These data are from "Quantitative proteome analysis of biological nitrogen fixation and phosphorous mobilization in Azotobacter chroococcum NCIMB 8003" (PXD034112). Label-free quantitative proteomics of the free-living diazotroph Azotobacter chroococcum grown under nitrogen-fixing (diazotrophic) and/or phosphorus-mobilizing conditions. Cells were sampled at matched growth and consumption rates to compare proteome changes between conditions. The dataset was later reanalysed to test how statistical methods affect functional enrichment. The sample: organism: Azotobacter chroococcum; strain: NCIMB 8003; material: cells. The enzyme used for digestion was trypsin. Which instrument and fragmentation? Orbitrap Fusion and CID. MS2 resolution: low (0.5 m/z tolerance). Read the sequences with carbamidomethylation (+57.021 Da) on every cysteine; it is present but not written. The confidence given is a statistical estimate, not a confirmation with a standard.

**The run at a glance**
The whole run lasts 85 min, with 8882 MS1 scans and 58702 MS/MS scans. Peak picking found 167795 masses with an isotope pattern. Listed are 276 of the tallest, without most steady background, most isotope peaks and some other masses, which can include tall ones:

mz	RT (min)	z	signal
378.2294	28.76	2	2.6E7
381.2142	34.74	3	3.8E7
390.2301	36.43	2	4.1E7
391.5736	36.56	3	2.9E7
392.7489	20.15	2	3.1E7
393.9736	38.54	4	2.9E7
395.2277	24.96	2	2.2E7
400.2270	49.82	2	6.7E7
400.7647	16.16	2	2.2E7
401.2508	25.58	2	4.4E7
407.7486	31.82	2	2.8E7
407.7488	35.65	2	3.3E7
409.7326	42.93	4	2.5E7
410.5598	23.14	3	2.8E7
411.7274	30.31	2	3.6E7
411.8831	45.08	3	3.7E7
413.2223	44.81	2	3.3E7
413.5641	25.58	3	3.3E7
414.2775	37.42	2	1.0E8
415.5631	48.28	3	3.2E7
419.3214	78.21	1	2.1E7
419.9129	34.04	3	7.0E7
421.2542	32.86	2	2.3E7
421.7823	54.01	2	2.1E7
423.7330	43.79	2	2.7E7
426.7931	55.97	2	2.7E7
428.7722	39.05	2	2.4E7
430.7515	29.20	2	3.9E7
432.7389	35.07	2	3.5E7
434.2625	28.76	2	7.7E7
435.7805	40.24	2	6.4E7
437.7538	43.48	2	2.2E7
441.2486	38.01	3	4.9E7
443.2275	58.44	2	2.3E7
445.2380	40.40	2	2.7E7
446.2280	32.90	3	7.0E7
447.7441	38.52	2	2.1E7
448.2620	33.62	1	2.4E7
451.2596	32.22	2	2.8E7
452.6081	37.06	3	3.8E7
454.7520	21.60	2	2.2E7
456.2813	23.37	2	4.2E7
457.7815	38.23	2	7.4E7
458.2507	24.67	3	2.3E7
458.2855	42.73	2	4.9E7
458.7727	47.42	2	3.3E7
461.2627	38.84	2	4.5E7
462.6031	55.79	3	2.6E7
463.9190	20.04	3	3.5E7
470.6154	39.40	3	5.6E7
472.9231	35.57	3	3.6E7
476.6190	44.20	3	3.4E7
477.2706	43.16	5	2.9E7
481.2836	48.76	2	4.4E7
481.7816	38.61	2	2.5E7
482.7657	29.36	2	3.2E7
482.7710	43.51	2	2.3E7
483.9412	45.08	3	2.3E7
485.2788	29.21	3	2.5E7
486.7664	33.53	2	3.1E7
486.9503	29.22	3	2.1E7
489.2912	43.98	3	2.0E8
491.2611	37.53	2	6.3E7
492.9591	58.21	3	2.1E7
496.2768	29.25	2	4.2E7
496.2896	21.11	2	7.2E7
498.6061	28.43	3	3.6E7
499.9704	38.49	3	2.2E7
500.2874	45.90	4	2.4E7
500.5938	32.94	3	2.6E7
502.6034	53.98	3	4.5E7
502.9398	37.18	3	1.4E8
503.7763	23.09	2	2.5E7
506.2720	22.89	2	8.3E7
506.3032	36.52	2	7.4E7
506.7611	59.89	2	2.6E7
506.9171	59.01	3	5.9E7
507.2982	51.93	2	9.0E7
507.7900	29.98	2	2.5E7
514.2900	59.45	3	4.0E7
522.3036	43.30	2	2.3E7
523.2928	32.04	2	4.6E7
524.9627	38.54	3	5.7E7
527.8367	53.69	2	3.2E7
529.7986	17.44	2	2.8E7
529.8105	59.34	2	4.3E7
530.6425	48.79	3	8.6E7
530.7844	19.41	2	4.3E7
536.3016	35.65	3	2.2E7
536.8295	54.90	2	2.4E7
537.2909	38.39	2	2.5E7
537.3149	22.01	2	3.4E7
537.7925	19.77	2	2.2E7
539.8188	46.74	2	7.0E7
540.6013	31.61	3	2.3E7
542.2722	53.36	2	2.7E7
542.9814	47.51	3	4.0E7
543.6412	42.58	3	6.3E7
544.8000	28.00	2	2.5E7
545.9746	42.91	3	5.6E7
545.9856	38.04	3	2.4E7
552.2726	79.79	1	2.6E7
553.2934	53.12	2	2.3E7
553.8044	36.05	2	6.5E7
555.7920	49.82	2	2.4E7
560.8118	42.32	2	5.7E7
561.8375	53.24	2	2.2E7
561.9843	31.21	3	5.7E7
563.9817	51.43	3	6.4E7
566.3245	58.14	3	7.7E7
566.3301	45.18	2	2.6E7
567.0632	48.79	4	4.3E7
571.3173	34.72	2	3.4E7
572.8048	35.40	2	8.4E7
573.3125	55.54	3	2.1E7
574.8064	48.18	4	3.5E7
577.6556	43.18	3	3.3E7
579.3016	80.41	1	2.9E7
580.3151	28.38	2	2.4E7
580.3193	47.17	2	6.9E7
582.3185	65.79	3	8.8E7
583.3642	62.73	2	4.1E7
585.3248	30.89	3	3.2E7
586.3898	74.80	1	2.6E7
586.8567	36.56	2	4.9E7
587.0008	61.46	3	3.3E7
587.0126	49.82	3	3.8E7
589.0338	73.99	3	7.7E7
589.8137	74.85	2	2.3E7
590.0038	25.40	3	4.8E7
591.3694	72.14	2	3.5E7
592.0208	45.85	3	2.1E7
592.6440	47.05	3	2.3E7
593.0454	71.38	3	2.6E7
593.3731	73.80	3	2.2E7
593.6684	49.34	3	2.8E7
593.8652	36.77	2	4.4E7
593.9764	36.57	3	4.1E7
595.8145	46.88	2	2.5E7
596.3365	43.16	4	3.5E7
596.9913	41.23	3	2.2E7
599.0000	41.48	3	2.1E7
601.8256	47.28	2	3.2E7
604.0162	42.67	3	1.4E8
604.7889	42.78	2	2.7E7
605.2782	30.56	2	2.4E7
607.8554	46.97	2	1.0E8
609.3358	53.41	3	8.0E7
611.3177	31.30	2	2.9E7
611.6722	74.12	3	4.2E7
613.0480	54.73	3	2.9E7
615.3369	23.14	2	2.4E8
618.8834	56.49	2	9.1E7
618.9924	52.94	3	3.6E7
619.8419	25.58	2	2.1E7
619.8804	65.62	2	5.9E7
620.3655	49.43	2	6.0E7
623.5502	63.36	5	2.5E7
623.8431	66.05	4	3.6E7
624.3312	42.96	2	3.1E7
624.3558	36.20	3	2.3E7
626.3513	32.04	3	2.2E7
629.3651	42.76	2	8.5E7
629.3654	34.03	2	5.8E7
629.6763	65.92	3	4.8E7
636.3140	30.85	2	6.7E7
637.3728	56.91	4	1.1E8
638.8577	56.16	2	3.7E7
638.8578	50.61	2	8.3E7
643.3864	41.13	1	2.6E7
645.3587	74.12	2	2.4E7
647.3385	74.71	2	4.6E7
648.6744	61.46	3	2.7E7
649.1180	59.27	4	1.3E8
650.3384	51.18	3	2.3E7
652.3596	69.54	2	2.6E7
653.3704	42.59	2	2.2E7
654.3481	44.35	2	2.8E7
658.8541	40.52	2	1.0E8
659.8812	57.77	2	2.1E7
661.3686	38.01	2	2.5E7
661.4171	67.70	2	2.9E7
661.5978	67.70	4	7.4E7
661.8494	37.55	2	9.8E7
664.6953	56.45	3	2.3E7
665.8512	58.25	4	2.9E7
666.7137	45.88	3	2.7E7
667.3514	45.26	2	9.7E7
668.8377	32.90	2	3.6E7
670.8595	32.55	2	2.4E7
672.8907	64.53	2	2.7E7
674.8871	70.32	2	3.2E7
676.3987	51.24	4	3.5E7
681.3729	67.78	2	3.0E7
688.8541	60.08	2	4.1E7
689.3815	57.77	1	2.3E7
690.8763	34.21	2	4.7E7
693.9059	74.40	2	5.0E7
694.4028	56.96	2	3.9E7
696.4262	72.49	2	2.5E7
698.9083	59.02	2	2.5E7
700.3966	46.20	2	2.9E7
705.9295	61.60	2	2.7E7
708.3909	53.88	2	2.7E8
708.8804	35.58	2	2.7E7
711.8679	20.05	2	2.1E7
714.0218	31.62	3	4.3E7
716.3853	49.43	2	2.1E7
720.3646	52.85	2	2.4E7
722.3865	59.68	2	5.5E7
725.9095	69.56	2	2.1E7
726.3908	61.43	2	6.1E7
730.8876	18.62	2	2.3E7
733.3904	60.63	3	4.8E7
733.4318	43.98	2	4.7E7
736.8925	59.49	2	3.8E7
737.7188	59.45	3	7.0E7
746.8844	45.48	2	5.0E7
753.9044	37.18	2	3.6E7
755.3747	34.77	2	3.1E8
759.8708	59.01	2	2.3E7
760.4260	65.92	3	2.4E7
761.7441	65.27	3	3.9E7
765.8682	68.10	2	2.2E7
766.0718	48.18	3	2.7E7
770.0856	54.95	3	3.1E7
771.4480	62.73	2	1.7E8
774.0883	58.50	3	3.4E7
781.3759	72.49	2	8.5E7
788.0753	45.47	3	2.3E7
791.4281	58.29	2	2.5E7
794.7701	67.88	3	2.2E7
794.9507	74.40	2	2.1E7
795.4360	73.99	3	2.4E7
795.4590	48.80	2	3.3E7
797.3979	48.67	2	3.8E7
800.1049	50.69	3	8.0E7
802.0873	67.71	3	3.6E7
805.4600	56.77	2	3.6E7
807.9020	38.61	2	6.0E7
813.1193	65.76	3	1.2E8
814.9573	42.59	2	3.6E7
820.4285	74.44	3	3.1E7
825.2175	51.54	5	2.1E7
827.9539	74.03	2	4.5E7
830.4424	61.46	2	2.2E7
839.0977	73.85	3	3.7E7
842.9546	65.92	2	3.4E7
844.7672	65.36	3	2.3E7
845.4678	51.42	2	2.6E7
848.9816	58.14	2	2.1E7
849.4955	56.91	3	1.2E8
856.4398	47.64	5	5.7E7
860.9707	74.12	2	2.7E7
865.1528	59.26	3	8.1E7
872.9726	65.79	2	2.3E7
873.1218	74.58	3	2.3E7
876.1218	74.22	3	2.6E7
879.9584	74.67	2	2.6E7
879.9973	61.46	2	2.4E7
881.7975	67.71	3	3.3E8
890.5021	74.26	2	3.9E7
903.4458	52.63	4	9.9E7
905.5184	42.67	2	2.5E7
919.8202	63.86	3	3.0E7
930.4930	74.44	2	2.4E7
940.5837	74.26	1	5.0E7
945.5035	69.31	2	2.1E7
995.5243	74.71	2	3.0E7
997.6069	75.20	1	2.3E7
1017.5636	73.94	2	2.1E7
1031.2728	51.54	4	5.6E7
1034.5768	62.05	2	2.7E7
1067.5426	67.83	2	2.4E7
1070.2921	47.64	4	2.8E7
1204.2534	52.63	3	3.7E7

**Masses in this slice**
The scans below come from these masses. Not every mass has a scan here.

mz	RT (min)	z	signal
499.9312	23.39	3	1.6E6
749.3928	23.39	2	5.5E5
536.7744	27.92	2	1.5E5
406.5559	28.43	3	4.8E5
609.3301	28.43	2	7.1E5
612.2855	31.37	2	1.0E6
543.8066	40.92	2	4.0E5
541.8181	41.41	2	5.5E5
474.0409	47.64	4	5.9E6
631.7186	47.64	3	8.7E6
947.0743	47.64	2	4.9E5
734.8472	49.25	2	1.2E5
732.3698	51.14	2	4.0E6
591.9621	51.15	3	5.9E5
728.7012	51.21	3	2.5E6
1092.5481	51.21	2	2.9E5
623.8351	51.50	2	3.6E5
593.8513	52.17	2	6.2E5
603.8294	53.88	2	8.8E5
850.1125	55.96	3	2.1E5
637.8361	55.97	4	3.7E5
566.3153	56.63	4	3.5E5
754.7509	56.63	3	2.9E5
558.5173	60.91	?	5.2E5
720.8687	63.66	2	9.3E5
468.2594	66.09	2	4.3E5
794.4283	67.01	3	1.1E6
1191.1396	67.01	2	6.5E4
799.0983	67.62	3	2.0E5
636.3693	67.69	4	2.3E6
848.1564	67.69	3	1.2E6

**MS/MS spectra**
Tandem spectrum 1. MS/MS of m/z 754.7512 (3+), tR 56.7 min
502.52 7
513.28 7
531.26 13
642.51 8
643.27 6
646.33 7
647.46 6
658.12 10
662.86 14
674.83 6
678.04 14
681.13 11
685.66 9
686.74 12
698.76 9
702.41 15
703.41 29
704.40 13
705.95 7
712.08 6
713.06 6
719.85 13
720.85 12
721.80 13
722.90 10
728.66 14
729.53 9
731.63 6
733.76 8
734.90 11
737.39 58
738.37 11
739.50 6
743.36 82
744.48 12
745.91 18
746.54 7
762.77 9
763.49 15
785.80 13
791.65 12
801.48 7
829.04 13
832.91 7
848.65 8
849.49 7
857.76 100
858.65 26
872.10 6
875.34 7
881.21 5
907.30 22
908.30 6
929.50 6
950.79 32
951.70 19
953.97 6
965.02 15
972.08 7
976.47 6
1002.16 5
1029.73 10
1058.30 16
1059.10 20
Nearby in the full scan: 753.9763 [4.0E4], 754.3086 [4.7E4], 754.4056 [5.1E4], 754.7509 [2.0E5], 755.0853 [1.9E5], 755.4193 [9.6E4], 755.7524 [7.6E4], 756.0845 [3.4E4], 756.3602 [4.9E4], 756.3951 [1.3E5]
Match: FGGTSVGSIERIEQVAEKVQK - 0.99
Peak assignments: y4+ 502.52 | b6-H2O+ 531.26 | y6+ 702.41 | y13++ 785.80 | y7+ 801.48 | y14++ 829.04 | y15++ 857.76 | y16++ 907.30 | y8+ 929.50 | y17++ 950.79 | y19++ 1029.73

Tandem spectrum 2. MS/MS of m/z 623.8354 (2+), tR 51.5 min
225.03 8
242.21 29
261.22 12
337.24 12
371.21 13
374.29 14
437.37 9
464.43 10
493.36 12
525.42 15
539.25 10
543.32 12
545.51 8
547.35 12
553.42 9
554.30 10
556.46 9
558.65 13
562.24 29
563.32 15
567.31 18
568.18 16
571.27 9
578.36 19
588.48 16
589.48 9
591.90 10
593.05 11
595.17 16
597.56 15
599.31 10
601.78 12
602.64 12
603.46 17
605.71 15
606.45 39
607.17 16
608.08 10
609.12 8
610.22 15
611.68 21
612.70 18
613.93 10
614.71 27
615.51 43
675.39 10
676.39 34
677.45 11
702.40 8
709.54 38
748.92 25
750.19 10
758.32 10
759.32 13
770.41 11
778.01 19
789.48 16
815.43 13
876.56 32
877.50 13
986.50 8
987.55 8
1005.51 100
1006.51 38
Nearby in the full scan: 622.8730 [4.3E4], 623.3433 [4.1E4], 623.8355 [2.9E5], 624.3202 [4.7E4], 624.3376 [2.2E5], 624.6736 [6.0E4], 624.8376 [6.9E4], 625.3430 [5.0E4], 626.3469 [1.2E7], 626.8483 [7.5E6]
Match: LQESLNGMLGGK - 0.99
Peak assignments: b2+ 242.21 | y3+ 261.22 | b3+ 371.21 | y4+ 374.29 | a5+ 543.32 | b5-H2O+ 553.42 | b5-NH3+ 554.30 | y6+ 562.24 | y11++ 567.31 | b5+ 571.27 | y7+ 676.39 | y7+ iso1 677.45 | y8+ 789.48 | y9+ 876.56 | y9+ iso1 877.50 | b9+ 986.50 | y10+ 1005.51 | y10+ iso1 1006.51

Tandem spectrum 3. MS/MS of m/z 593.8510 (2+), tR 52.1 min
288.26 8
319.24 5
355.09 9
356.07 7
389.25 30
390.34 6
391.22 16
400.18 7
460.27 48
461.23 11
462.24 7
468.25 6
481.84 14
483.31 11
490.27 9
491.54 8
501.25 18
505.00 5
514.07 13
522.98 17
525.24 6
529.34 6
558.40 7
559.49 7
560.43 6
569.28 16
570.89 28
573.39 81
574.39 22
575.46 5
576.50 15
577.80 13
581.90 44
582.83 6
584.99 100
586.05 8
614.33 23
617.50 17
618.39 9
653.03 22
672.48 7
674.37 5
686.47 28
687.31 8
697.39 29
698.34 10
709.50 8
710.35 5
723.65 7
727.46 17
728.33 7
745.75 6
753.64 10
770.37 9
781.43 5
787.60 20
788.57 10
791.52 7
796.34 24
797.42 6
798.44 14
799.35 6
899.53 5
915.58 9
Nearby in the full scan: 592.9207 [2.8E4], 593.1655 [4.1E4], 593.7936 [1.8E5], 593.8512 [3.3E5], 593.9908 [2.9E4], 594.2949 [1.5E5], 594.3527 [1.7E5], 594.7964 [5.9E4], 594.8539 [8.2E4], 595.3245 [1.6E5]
Match: AAEQTIIATLR - 0.99
Peak assignments: y2+ 288.26 | y3+ 389.25 | y3+ iso1 390.34 | b4+ 400.18 | y4+ 460.27 | y4+ iso1 461.23 | b5-H2O+ 483.31 | b5+ 501.25 | y9++ 522.98 | y10++ 558.40 | y5+ 573.39 | y5+ iso1 574.39 | precursor-H2O++ 584.99 | b6+ 614.33 | y6+ 686.47 | y6+ iso1 687.31 | b7-H2O+ 709.50 | b7+ 727.46 | b7+ iso1 728.33 | b8-NH3+ 781.43 | y7+ 787.60 | y7+ iso1 788.57 | b8+ 798.44 | b8+ iso1 799.35 | b9+ 899.53 | y8+ 915.58

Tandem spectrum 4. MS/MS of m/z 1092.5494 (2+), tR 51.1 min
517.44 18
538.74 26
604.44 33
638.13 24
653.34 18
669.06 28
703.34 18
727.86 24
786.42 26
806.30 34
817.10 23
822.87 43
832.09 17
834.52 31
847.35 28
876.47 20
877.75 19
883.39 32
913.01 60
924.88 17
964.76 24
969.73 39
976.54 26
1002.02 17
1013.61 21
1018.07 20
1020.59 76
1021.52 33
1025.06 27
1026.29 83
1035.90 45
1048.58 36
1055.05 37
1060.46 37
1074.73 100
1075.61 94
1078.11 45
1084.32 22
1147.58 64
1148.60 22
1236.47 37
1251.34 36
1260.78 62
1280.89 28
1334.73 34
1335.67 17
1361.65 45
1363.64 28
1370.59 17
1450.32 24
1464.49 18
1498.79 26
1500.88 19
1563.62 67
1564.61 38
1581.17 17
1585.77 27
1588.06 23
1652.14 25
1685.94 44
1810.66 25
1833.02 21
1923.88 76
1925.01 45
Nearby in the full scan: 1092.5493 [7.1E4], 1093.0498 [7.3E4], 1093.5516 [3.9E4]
Match: QQGGEVSHTISEVEVSCLPK - 0.99
Peak assignments: y4+ 517.44 | y5+ 604.44 | y6+ 703.34 | b8-NH3+ 806.30 | b16++ 834.52 | y18++ 964.76 | y9+ 1060.46 | y10+ 1147.58 | y10+ iso1 1148.60 | y11+ 1260.78 | b13-H2O+ 1334.73 | y12+ 1361.65 | y13+ 1498.79 | y14+ 1585.77 | b17-NH3+ 1810.66

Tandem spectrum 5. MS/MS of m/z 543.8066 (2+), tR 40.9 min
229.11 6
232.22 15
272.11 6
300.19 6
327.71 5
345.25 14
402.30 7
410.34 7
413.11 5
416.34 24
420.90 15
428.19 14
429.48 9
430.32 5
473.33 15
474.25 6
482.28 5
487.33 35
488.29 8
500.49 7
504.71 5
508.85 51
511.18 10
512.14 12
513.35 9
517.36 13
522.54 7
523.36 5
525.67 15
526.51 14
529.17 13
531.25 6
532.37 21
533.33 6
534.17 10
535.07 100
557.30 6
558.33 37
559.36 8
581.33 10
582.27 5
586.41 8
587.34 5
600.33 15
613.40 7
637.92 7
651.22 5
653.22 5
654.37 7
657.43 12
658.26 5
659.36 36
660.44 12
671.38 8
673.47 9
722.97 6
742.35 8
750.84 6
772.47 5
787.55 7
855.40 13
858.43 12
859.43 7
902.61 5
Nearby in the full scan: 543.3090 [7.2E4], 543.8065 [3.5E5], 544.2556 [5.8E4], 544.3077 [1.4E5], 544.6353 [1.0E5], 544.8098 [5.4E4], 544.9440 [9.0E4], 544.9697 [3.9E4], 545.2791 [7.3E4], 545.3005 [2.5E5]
Match: LDAQTAAALGR - 0.99
Peak assignments: b2+ 229.11 | y2+ 232.22 | a3+ 272.11 | b3+ 300.19 | y3+ 345.25 | b4-H2O+ 410.34 | y4+ 416.34 | b4+ 428.19 | y5+ 487.33 | y5+ iso1 488.29 | b5-H2O+ 511.18 | b5-NH3+ 512.14 | b5+ 529.17 | precursor-H2O++ 535.07 | y6+ 558.33 | y6+ iso1 559.36 | b6+ 600.33 | b7-H2O+ 653.22 | b7-NH3+ 654.37 | y7+ 659.36 | y7+ iso1 660.44 | b7+ 671.38 | b8+ 742.35 | y8+ 787.55 | b9+ 855.40 | y9+ 858.43 | y9+ iso1 859.43

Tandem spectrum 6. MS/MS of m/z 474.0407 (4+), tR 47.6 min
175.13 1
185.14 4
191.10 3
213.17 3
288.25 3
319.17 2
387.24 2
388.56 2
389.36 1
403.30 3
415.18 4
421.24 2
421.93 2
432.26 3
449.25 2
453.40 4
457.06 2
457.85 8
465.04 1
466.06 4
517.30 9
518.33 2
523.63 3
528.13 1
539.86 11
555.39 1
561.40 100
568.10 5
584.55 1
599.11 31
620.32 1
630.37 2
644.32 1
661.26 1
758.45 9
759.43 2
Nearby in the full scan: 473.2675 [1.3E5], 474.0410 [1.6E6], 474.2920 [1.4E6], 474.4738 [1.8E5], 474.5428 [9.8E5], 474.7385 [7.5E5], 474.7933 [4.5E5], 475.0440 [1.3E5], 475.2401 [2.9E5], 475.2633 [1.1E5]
Match: VLIREDLNVPVKDGVVK - 0.90
Peak assignments: a2+ 185.14 | b2+ 213.17 | y5+ 517.30 | y5+ iso1 518.33 | y15+++ 561.40 | y16+++ 599.11

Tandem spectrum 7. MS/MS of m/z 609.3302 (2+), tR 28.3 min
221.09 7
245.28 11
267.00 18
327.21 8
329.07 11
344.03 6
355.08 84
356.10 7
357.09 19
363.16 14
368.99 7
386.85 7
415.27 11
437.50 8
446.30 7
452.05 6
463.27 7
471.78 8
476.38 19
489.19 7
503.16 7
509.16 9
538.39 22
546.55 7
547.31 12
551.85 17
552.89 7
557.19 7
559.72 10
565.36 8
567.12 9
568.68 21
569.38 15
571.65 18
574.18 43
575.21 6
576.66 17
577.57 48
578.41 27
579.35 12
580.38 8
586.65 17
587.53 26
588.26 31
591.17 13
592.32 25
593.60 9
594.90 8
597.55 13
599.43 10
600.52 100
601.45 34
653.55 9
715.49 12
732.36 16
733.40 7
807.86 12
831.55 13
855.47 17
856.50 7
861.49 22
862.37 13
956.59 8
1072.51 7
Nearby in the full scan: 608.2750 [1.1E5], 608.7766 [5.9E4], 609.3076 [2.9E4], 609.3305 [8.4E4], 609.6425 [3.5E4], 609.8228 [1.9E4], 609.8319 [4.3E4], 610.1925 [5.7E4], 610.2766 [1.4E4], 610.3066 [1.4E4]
Match: AADEVQKLTDK - 0.99
Peak assignments: y3+ 363.16 | y8-H2O++ 471.78 | y4+ 476.38 | y9++ 538.39 | y10++ 574.18 | precursor-H2O++ 600.52 | y6+ 732.36 | y6+ iso1 733.40 | y7+ 831.55 | b8+ 855.47 | b8+ iso1 856.50 | b9+ 956.59

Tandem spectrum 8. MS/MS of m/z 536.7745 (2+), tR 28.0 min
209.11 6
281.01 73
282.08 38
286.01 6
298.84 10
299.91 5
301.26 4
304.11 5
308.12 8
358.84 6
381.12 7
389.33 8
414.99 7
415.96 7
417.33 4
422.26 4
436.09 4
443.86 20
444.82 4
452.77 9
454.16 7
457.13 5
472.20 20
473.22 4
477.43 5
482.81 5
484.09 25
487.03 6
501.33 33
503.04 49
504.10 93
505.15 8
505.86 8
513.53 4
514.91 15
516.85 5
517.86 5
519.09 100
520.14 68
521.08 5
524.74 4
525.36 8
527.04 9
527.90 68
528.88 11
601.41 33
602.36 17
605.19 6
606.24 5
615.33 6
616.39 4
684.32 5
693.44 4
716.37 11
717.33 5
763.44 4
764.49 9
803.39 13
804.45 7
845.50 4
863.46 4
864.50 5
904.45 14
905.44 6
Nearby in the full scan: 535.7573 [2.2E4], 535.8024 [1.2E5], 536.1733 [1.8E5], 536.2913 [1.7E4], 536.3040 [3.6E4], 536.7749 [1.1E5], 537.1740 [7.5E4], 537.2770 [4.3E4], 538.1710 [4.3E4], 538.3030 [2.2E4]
Match: APTSDPDITR - 0.99
Peak assignments: y3+ 389.33 | y8-H2O++ 443.86 | y8++ 452.77 | b5-H2O+ 454.16 | b5+ 472.20 | b5+ iso1 473.22 | y9++ 501.33 | y4+ 504.10 | y4+ iso1 505.15 | precursor-H2O++ 527.90 | y5+ 601.41 | y5+ iso1 602.36 | b7+ 684.32 | y6+ 716.37 | y6+ iso1 717.33 | y7+ 803.39 | y7+ iso1 804.45 | y8+ 904.45 | y8+ iso1 905.44

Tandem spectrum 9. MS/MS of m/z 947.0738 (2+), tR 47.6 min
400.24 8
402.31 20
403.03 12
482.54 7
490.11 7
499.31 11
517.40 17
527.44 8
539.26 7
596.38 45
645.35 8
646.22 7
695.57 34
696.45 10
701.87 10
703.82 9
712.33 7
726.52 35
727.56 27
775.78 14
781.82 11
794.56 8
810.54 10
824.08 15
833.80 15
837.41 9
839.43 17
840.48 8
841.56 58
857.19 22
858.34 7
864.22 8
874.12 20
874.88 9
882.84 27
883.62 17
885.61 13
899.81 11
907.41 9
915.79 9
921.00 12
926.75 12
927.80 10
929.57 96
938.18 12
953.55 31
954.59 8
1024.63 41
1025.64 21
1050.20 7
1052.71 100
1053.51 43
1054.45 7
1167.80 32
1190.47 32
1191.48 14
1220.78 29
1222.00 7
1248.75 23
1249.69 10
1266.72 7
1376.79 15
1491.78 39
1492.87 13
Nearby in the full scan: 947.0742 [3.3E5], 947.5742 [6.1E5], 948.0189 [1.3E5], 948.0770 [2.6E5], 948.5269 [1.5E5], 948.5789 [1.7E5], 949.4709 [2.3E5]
Match: VLIREDLNVPVKDGVVK - 0.99
Peak assignments: y4+ 402.31 | b4+ 482.54 | y5-H2O+ 499.31 | y5+ 517.40 | y6+ 645.35 | b6+ 726.52 | b7+ 839.43 | b7+ iso1 840.48 | y8+ 841.56 | b16++ 874.12 | precursor-H2O++ 938.18 | b8+ 953.55 | b8+ iso1 954.59 | b9+ 1052.71 | b9+ iso1 1053.51 | y11+ 1167.80 | a11+ 1220.78 | b11+ 1248.75 | b11+ iso1 1249.69 | b12+ 1376.79 | b13+ 1491.78 | b13+ iso1 1492.87

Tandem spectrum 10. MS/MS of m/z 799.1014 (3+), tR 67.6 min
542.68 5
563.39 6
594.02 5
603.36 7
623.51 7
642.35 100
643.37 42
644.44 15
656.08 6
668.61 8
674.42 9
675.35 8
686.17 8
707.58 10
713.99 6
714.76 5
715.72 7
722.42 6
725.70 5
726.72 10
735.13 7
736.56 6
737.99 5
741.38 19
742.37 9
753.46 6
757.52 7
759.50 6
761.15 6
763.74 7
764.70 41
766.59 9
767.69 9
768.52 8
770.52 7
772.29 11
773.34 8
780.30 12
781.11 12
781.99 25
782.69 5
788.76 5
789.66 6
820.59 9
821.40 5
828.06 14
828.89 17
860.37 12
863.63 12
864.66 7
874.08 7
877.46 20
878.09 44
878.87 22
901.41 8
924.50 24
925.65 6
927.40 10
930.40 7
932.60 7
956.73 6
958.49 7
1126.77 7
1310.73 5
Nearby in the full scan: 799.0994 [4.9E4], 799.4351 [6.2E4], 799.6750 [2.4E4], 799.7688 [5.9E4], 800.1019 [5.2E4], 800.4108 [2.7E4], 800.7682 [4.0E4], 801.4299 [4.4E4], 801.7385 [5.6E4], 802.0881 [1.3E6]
Match: VAEEAKLDLVEISADAVPPVCR[Methyl] - 0.30
Peak assignments: y5+ 642.35 | y5+ iso1 643.37 | y13++ 713.99 | y6+ or b7+ 741.38 | y14++ 770.52 | y15++ or b16++ 828.06 | b17++ 877.46 | y8+ 927.40 | b12+ 1310.73

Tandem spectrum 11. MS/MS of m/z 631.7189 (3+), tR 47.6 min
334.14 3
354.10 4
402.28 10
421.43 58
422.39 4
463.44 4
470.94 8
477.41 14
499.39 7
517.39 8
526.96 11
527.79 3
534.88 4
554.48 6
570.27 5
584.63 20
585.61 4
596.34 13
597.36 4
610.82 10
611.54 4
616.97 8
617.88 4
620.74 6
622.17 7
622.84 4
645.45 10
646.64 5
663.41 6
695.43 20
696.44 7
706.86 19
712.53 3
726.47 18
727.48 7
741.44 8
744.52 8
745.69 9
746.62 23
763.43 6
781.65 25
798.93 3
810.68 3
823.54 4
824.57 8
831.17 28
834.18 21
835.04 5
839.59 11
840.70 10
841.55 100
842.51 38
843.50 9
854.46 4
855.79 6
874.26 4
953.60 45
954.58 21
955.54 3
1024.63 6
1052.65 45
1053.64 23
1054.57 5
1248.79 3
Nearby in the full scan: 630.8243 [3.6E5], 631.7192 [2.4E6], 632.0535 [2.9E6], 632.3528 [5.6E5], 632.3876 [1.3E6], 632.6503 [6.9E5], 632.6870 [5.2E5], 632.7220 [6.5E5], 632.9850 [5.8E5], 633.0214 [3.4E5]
The same neutral mass as scan 9, in a different charge state and at about the same time. Recurring here: scan 9's b8+, b9+, b11+, b16++, y4+, y5+, y6+ and y8+.
Match: VLIREDLNVPVKDGVVK - 0.99
Peak assignments: y4+ 402.28 | y8++ 421.43 | y9++ 470.94 | b8++ 477.41 | y5-H2O+ 499.39 | y5+ 517.39 | b9++ 526.96 | y11++ 584.63 | b5+ 611.54 | y6+ 645.45 | y6+ iso1 646.64 | y13++ 706.86 | b6+ 726.47 | y7+ 744.52 | b13++ 746.62 | y8-H2O+ 823.54 | b7+ 839.59 | y8+ 841.55 | y8+ iso1 842.51 | b16++ 874.26 | b8+ 953.60 | b8+ iso1 954.58 | b9+ 1052.65 | b9+ iso1 1053.64 | b11+ 1248.79

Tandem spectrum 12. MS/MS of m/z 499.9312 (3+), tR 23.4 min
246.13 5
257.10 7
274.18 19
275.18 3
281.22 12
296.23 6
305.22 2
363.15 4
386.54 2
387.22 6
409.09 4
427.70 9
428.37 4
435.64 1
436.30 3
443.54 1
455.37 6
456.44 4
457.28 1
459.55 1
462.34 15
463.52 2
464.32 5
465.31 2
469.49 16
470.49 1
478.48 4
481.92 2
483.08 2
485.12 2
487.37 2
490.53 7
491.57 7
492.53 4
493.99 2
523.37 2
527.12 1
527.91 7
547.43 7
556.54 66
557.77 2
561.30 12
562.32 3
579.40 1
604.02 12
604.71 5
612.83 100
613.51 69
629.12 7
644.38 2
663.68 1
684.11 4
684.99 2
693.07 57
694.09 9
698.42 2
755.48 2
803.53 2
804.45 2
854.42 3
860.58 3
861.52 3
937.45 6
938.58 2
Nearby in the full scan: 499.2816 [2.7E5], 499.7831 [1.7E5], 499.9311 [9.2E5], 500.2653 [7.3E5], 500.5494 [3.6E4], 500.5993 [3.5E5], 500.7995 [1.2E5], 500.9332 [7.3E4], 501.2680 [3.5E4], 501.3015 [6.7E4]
Match: ICLGAERHPTSTR - 0.99
Peak assignments: a2+ 246.13 | b2+ 274.18 | y5++ 281.22 | y3+ 363.15 | b3+ 387.22 | y7++ 427.70 | y12+++ 462.34 | y4+ 464.32 | y4+ iso1 465.31 | b8++ 469.49 | y9++ 527.91 | y10++ 556.54 | y5+ 561.30 | y5+ iso1 562.32 | y11-H2O++ 604.02 | y11++ 612.83 | y12++ 693.07 | y6+ 698.42 | y7+ 854.42 | b8+ 937.45 | b8+ iso1 938.58

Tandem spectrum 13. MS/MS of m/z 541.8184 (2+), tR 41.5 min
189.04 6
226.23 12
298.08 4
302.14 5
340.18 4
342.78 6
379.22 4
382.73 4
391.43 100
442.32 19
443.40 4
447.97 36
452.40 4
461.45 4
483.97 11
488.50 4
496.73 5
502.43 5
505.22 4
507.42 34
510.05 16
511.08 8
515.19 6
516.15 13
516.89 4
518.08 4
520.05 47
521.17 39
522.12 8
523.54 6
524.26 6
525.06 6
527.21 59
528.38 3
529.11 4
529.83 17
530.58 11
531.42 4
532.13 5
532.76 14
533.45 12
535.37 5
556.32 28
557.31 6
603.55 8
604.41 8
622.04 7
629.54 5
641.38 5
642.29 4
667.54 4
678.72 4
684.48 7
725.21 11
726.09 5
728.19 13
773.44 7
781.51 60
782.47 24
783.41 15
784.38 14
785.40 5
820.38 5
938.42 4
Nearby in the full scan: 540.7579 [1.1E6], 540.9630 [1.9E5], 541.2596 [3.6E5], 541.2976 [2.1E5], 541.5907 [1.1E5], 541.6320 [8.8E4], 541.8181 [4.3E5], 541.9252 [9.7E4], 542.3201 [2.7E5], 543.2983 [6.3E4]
Match: GMLPKNPLGR - 0.98
Peak assignments: b2+ 189.04 | b3+ 302.14 | y7++ 391.43 | y4+ 442.32 | y4+ iso1 443.40 | y8++ 447.97 | b5+ 527.21 | b5+ iso1 528.38 | precursor-H2O++ 532.76 | y5+ 556.32 | y5+ iso1 557.31 | b6+ 641.38 | y6+ 684.48 | y7+ 781.51 | y7+ iso1 782.47

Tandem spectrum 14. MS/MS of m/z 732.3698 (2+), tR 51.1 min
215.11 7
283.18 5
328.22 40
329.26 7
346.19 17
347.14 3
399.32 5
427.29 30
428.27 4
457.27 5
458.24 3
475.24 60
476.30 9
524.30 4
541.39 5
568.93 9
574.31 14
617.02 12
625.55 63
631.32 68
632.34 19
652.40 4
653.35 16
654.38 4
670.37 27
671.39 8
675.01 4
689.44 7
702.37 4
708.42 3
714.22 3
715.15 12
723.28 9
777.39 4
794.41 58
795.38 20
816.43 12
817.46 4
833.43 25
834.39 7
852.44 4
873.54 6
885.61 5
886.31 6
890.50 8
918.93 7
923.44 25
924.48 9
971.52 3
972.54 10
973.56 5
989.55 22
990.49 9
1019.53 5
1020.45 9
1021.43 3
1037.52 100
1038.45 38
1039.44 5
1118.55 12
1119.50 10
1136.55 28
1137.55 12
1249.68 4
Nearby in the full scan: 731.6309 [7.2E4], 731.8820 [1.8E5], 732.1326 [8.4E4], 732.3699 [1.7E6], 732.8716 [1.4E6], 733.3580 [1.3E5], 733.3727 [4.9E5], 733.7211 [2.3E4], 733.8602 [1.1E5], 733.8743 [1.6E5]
Match: DVLVNEYGVEGNR - 0.99
Peak assignments: b2+ 215.11 | b3+ 328.22 | y3+ 346.19 | a4+ 399.32 | b4+ 427.29 | b4+ iso1 428.27 | y4-H2O+ 457.27 | y4+ 475.24 | y4+ iso1 476.30 | b5-NH3+ 524.30 | b5+ 541.39 | y10++ 568.93 | y5+ 574.31 | y11++ 625.55 | y6+ 631.32 | y6+ iso1 632.34 | b6-H2O+ 652.40 | b6-NH3+ 653.35 | b6-NH3+ iso1 654.38 | b6+ 670.37 | b6+ iso1 671.39 | y12++ 675.01 | precursor-H2O++ 723.28 | y7-NH3+ 777.39 | y7+ 794.41 | y7+ iso1 795.38 | b7-NH3+ 816.43 | b7-NH3+ iso1 817.46 | b7+ 833.43 | b7+ iso1 834.39 | b8-NH3+ 873.54 | b8+ 890.50 | y8+ 923.44 | y8+ iso1 924.48 | b9-H2O+ 971.52 | b9-NH3+ 972.54 | b9-NH3+ iso1 973.56 | b9+ 989.55 | b9+ iso1 990.49 | y9-H2O+ 1019.53 | y9-NH3+ 1020.45 | y9-NH3+ iso1 1021.43 | y9+ 1037.52 | y9+ iso1 1038.45 | b10+ 1118.55 | y10+ 1136.55 | y10+ iso1 1137.55 | y11+ 1249.68

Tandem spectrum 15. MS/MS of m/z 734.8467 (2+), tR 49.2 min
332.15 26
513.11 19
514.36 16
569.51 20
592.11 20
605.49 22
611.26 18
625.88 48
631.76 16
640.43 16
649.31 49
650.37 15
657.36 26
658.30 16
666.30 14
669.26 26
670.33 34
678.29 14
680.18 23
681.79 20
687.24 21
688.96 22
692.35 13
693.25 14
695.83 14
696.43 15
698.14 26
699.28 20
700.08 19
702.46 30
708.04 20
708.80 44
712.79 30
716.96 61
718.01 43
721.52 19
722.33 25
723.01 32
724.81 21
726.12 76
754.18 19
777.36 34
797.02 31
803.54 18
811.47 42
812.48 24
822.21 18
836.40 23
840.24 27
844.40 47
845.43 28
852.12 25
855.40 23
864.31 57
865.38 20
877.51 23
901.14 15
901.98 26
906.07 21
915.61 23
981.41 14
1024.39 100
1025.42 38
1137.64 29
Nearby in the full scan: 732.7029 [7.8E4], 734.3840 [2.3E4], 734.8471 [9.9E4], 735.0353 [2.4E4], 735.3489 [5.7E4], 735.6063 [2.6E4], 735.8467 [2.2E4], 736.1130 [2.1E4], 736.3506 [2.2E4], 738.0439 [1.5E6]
Match: FALLCSQGCGEAR - 0.99
Peak assignments: b3+ 332.15 | y11++ 625.88 | y6+ 649.31 | y6+ iso1 650.37 | b6+ 692.35 | precursor-H2O++ 726.12 | y7+ 777.36 | y8+ 864.31 | y8+ iso1 865.38 | b8+ 877.51 | y9+ 1024.39 | y9+ iso1 1025.42 | y10+ 1137.64

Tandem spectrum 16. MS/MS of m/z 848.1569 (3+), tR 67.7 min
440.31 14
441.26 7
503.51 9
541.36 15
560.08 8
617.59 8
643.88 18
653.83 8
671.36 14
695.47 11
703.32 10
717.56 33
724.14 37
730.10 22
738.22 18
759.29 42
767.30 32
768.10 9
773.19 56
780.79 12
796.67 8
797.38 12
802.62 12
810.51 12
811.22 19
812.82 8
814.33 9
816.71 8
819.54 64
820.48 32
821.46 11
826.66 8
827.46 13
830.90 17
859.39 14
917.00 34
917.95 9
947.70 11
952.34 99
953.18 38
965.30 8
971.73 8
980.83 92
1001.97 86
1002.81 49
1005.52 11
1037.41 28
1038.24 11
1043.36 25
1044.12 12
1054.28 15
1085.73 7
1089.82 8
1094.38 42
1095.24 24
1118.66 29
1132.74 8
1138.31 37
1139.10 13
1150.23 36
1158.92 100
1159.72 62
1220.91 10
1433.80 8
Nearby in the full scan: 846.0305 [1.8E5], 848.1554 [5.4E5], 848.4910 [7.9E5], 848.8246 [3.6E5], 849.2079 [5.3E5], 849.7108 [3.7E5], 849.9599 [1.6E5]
Match: IIENAVADLEKITGQKPIVTYAR - 0.99
Peak assignments: b5+ 541.36 | y11++ 617.59 | y13++ 738.22 | y21+++ 773.19 | y14++ 802.62 | y7+ 819.54 | y7+ iso1 820.48 | y15++ 859.39 | y16++ 917.00 | y8+ 947.70 | y17++ 952.34 | y18++ 1001.97 | y19++ 1037.41 | y20++ 1094.38 | y10+ 1132.74 | y21++ 1158.92

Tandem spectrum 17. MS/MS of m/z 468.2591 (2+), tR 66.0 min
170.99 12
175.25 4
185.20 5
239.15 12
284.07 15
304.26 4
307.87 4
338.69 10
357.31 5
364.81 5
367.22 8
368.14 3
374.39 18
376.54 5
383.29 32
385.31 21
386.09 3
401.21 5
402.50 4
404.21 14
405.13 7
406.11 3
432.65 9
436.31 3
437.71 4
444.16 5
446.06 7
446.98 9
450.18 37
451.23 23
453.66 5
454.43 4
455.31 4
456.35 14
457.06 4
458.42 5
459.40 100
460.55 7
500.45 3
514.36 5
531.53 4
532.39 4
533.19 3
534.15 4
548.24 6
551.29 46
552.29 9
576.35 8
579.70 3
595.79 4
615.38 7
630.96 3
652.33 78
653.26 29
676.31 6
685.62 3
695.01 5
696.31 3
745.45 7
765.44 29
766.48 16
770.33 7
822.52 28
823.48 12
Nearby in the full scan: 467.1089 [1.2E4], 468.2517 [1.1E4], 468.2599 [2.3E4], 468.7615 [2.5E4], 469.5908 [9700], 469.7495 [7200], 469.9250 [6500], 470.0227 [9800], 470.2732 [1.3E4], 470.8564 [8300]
Match: LGLTFTHF - 0.99
Peak assignments: b2+ 170.99 | b3+ 284.07 | a4+ 357.31 | b4-H2O+ 367.22 | y6-H2O++ 374.39 | y6++ 383.29 | b4+ 385.31 | y3+ 404.21 | precursor-H2O++ 459.40 | b5-H2O+ 514.36 | y4+ 551.29 | y4+ iso1 552.29 | b6-H2O+ 615.38 | y5+ 652.33 | y5+ iso1 653.26 | y6+ 765.44 | y6+ iso1 766.48 | y7+ 822.52 | y7+ iso1 823.48

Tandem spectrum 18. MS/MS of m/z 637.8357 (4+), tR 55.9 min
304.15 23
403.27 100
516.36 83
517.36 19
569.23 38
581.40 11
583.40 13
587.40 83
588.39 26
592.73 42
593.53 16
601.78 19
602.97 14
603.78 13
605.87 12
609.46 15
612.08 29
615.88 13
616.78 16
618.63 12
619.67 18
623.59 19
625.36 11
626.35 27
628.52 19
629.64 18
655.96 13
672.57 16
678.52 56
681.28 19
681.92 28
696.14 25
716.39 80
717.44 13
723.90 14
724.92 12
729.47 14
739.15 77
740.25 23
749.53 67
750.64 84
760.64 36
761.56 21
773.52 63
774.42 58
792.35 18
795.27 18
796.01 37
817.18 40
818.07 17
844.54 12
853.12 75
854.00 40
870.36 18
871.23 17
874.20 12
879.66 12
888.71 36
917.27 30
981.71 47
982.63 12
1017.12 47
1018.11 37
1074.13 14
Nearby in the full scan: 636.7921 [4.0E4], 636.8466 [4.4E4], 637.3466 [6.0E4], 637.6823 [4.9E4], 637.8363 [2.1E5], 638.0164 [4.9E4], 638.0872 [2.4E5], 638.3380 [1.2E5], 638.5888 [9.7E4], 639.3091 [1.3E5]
Match: SKQPSLSYKDAGVDIDAGEALVER - 0.95
Peak assignments: y2+ 304.15 | y3+ 403.27 | y4+ 516.36 | y4+ iso1 517.36 | b16+++ 569.23 | y5+ 587.40 | y5+ iso1 588.39 | b17+++ 592.73 | y13++ or b13-H2O++ 672.57 | b20+++ 678.52 | y6+ 716.39 | y6+ iso1 717.44 | b14++ 739.15 | y7+ 773.52 | y8+ 844.54 | b16++ 853.12 | b17-H2O++ 879.66 | b17++ 888.71 | b18++ 917.27 | b19++ 981.71 | b20++ 1017.12

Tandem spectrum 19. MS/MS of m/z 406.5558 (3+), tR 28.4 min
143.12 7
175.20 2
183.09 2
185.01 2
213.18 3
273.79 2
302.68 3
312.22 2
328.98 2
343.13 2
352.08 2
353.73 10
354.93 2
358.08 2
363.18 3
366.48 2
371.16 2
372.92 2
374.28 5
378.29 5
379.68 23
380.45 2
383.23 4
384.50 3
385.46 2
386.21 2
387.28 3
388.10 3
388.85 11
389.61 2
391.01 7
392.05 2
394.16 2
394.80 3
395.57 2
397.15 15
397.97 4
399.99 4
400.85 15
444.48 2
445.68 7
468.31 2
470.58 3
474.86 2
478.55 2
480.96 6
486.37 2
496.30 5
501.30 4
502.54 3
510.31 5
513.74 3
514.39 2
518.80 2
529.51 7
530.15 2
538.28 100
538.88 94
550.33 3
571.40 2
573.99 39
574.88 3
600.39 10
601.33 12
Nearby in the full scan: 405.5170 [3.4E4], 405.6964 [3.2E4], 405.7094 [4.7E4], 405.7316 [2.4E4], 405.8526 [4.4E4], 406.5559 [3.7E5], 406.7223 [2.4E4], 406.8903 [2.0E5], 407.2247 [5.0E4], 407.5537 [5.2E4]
Same neutral mass as scan 7, in a different charge state and at about the same time. Shared peaks include scan 7's y3+, y9++ and y10++.
Match: AADEVQKLTDK - 0.99
Peak assignments: b2+ 143.12 | y3+ 363.18 | b4+ 387.28 | precursor-H2O+++ 400.85 | y9++ 538.28 | y10++ 573.99

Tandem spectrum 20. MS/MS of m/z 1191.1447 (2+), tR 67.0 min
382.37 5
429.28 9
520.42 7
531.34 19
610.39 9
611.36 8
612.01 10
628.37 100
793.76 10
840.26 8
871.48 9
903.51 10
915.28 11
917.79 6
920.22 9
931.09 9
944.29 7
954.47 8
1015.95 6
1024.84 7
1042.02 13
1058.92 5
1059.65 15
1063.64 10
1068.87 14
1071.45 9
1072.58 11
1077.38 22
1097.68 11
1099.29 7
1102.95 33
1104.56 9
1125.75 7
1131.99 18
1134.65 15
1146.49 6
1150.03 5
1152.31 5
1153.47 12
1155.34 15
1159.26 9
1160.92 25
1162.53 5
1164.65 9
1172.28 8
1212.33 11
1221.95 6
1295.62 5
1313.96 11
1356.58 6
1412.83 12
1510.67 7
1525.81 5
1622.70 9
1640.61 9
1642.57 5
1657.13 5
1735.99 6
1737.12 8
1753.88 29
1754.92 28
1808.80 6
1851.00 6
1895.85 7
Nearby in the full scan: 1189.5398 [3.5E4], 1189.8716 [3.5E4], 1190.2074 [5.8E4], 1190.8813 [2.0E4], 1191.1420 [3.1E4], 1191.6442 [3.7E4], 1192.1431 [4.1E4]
Match: VAEEAKLDLVEISADAVPPVCR - 0.99
Peak assignments: b4+ 429.28 | y4+ 531.34 | b6-H2O+ or y5-H2O+ 610.39 | y5+ or b6+ 628.37 | y19++ 1042.02 | b10+ 1068.87 | y10+ 1071.45 | y12-H2O+ 1295.62 | y12+ 1313.96 | y13+ 1412.83 | y14+ 1525.81 | y16+ or b17+ 1753.88 | b18+ 1851.00

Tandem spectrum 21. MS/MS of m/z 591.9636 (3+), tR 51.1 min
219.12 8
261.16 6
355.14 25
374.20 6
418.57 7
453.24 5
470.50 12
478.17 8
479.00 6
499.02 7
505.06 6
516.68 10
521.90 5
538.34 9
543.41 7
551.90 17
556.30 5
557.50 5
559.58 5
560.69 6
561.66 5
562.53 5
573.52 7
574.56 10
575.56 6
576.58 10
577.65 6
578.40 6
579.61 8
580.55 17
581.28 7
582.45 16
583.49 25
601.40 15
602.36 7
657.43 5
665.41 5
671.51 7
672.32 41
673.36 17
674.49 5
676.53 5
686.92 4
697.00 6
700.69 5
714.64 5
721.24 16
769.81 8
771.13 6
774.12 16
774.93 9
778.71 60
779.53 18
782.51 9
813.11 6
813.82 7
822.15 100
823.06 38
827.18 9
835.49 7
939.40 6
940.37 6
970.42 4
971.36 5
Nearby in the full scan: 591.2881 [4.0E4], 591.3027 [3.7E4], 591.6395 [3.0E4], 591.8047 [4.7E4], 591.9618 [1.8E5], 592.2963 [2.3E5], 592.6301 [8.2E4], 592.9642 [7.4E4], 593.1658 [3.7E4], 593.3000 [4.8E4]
Match: MSDFKSNEYANLIGGK - 0.99
Peak assignments: b2+ 219.12 | y3+ 261.16 | y4+ 374.20 | b8++ 470.50 | b9++ 551.90 | y11-H2O++ 574.56 | y11++ 583.49 | y6+ 601.40 | y6+ iso1 602.36 | y7+ 672.32 | y7+ iso1 673.36 | y13++ 721.24 | y14++ 778.71 | y15++ 822.15 | y8+ 835.49 | b8+ 939.40

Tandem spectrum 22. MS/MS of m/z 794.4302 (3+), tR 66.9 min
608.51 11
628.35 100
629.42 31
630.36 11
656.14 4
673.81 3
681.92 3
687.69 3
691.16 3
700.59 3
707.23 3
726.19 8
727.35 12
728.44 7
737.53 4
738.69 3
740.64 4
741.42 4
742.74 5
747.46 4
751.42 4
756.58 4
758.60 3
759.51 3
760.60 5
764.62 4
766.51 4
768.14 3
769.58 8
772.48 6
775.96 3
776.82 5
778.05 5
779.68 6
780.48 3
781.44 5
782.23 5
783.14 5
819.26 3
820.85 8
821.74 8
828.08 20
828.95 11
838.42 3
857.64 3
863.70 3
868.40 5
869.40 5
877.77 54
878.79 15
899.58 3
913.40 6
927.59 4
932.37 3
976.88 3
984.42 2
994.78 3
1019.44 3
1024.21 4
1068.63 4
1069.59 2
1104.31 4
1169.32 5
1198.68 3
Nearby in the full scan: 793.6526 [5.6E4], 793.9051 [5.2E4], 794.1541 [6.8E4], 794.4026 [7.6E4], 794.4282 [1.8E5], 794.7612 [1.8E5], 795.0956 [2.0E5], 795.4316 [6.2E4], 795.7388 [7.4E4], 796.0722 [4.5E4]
Match: VAEEAKLDLVEISADAVPPVCR - 0.99
Peak assignments: y5+ or b6+ 628.35 | y6+ 727.35 | y6+ iso1 728.44 | b7+ 741.42 | y15++ 820.85 | b16++ 828.08 | y16++ or b17++ 877.77 | y8+ 913.40 | y9+ 984.42 | b10+ 1068.63 | b10+ iso1 1069.59

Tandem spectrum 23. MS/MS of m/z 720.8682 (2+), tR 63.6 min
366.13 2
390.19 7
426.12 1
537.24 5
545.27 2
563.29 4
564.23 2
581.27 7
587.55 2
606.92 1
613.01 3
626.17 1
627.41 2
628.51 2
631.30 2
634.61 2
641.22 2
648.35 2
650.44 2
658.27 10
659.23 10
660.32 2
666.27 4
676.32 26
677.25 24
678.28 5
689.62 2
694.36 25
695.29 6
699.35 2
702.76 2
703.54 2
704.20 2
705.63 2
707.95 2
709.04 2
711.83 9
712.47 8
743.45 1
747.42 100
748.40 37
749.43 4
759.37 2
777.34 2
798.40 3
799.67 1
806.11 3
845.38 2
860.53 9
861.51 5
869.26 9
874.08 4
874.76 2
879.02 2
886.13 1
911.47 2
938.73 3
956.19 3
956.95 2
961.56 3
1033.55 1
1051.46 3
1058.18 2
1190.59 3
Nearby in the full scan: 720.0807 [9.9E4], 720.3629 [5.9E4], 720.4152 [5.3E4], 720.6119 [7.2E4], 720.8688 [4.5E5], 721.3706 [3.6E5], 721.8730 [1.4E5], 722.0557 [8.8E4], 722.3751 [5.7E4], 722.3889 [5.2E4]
Match: SYDNTIPLFGSAR - 0.99
Peak assignments: b3+ 366.13 | y4+ 390.19 | y5+ 537.24 | b5-H2O+ 563.29 | b5+ 581.27 | a6+ 666.27 | b6-H2O+ 676.32 | b6+ 694.36 | b6+ iso1 695.29 | precursor-H2O++ 711.83 | y7+ 747.42 | y7+ iso1 748.40 | y8+ 860.53 | y8+ iso1 861.51 | y9+ 961.56 | b9+ 1051.46 | y11+ 1190.59

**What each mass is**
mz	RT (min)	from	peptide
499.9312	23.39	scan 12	ICLGAERHPTSTR
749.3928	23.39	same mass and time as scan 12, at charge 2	ICLGAERHPTSTR
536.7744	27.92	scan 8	APTSDPDITR
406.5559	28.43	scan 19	AADEVQKLTDK
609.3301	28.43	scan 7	AADEVQKLTDK
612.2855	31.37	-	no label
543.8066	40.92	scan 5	LDAQTAAALGR
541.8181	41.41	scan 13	GMLPKNPLGR
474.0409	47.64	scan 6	VLIREDLNVPVKDGVVK
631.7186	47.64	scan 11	VLIREDLNVPVKDGVVK
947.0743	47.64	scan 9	VLIREDLNVPVKDGVVK
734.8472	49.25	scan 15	FALLCSQGCGEAR
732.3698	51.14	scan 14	DVLVNEYGVEGNR
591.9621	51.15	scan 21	MSDFKSNEYANLIGGK
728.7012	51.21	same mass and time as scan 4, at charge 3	QQGGEVSHTISEVEVSCLPK
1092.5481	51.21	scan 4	QQGGEVSHTISEVEVSCLPK
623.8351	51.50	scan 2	LQESLNGMLGGK
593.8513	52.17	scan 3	AAEQTIIATLR
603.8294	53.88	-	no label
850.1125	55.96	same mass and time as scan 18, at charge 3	SKQPSLSYKDAGVDIDAGEALVER
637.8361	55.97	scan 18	SKQPSLSYKDAGVDIDAGEALVER
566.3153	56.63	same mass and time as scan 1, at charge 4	FGGTSVGSIERIEQVAEKVQK
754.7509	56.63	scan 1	FGGTSVGSIERIEQVAEKVQK
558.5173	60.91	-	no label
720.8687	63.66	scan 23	SYDNTIPLFGSAR
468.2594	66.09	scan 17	LGLTFTHF
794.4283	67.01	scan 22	VAEEAKLDLVEISADAVPPVCR
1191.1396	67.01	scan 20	VAEEAKLDLVEISADAVPPVCR
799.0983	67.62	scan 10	VAEEAKLDLVEISADAVPPVCR[Methyl] (only a guess)
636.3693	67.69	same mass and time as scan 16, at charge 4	IIENAVADLEKITGQKPIVTYAR
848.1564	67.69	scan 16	IIENAVADLEKITGQKPIVTYAR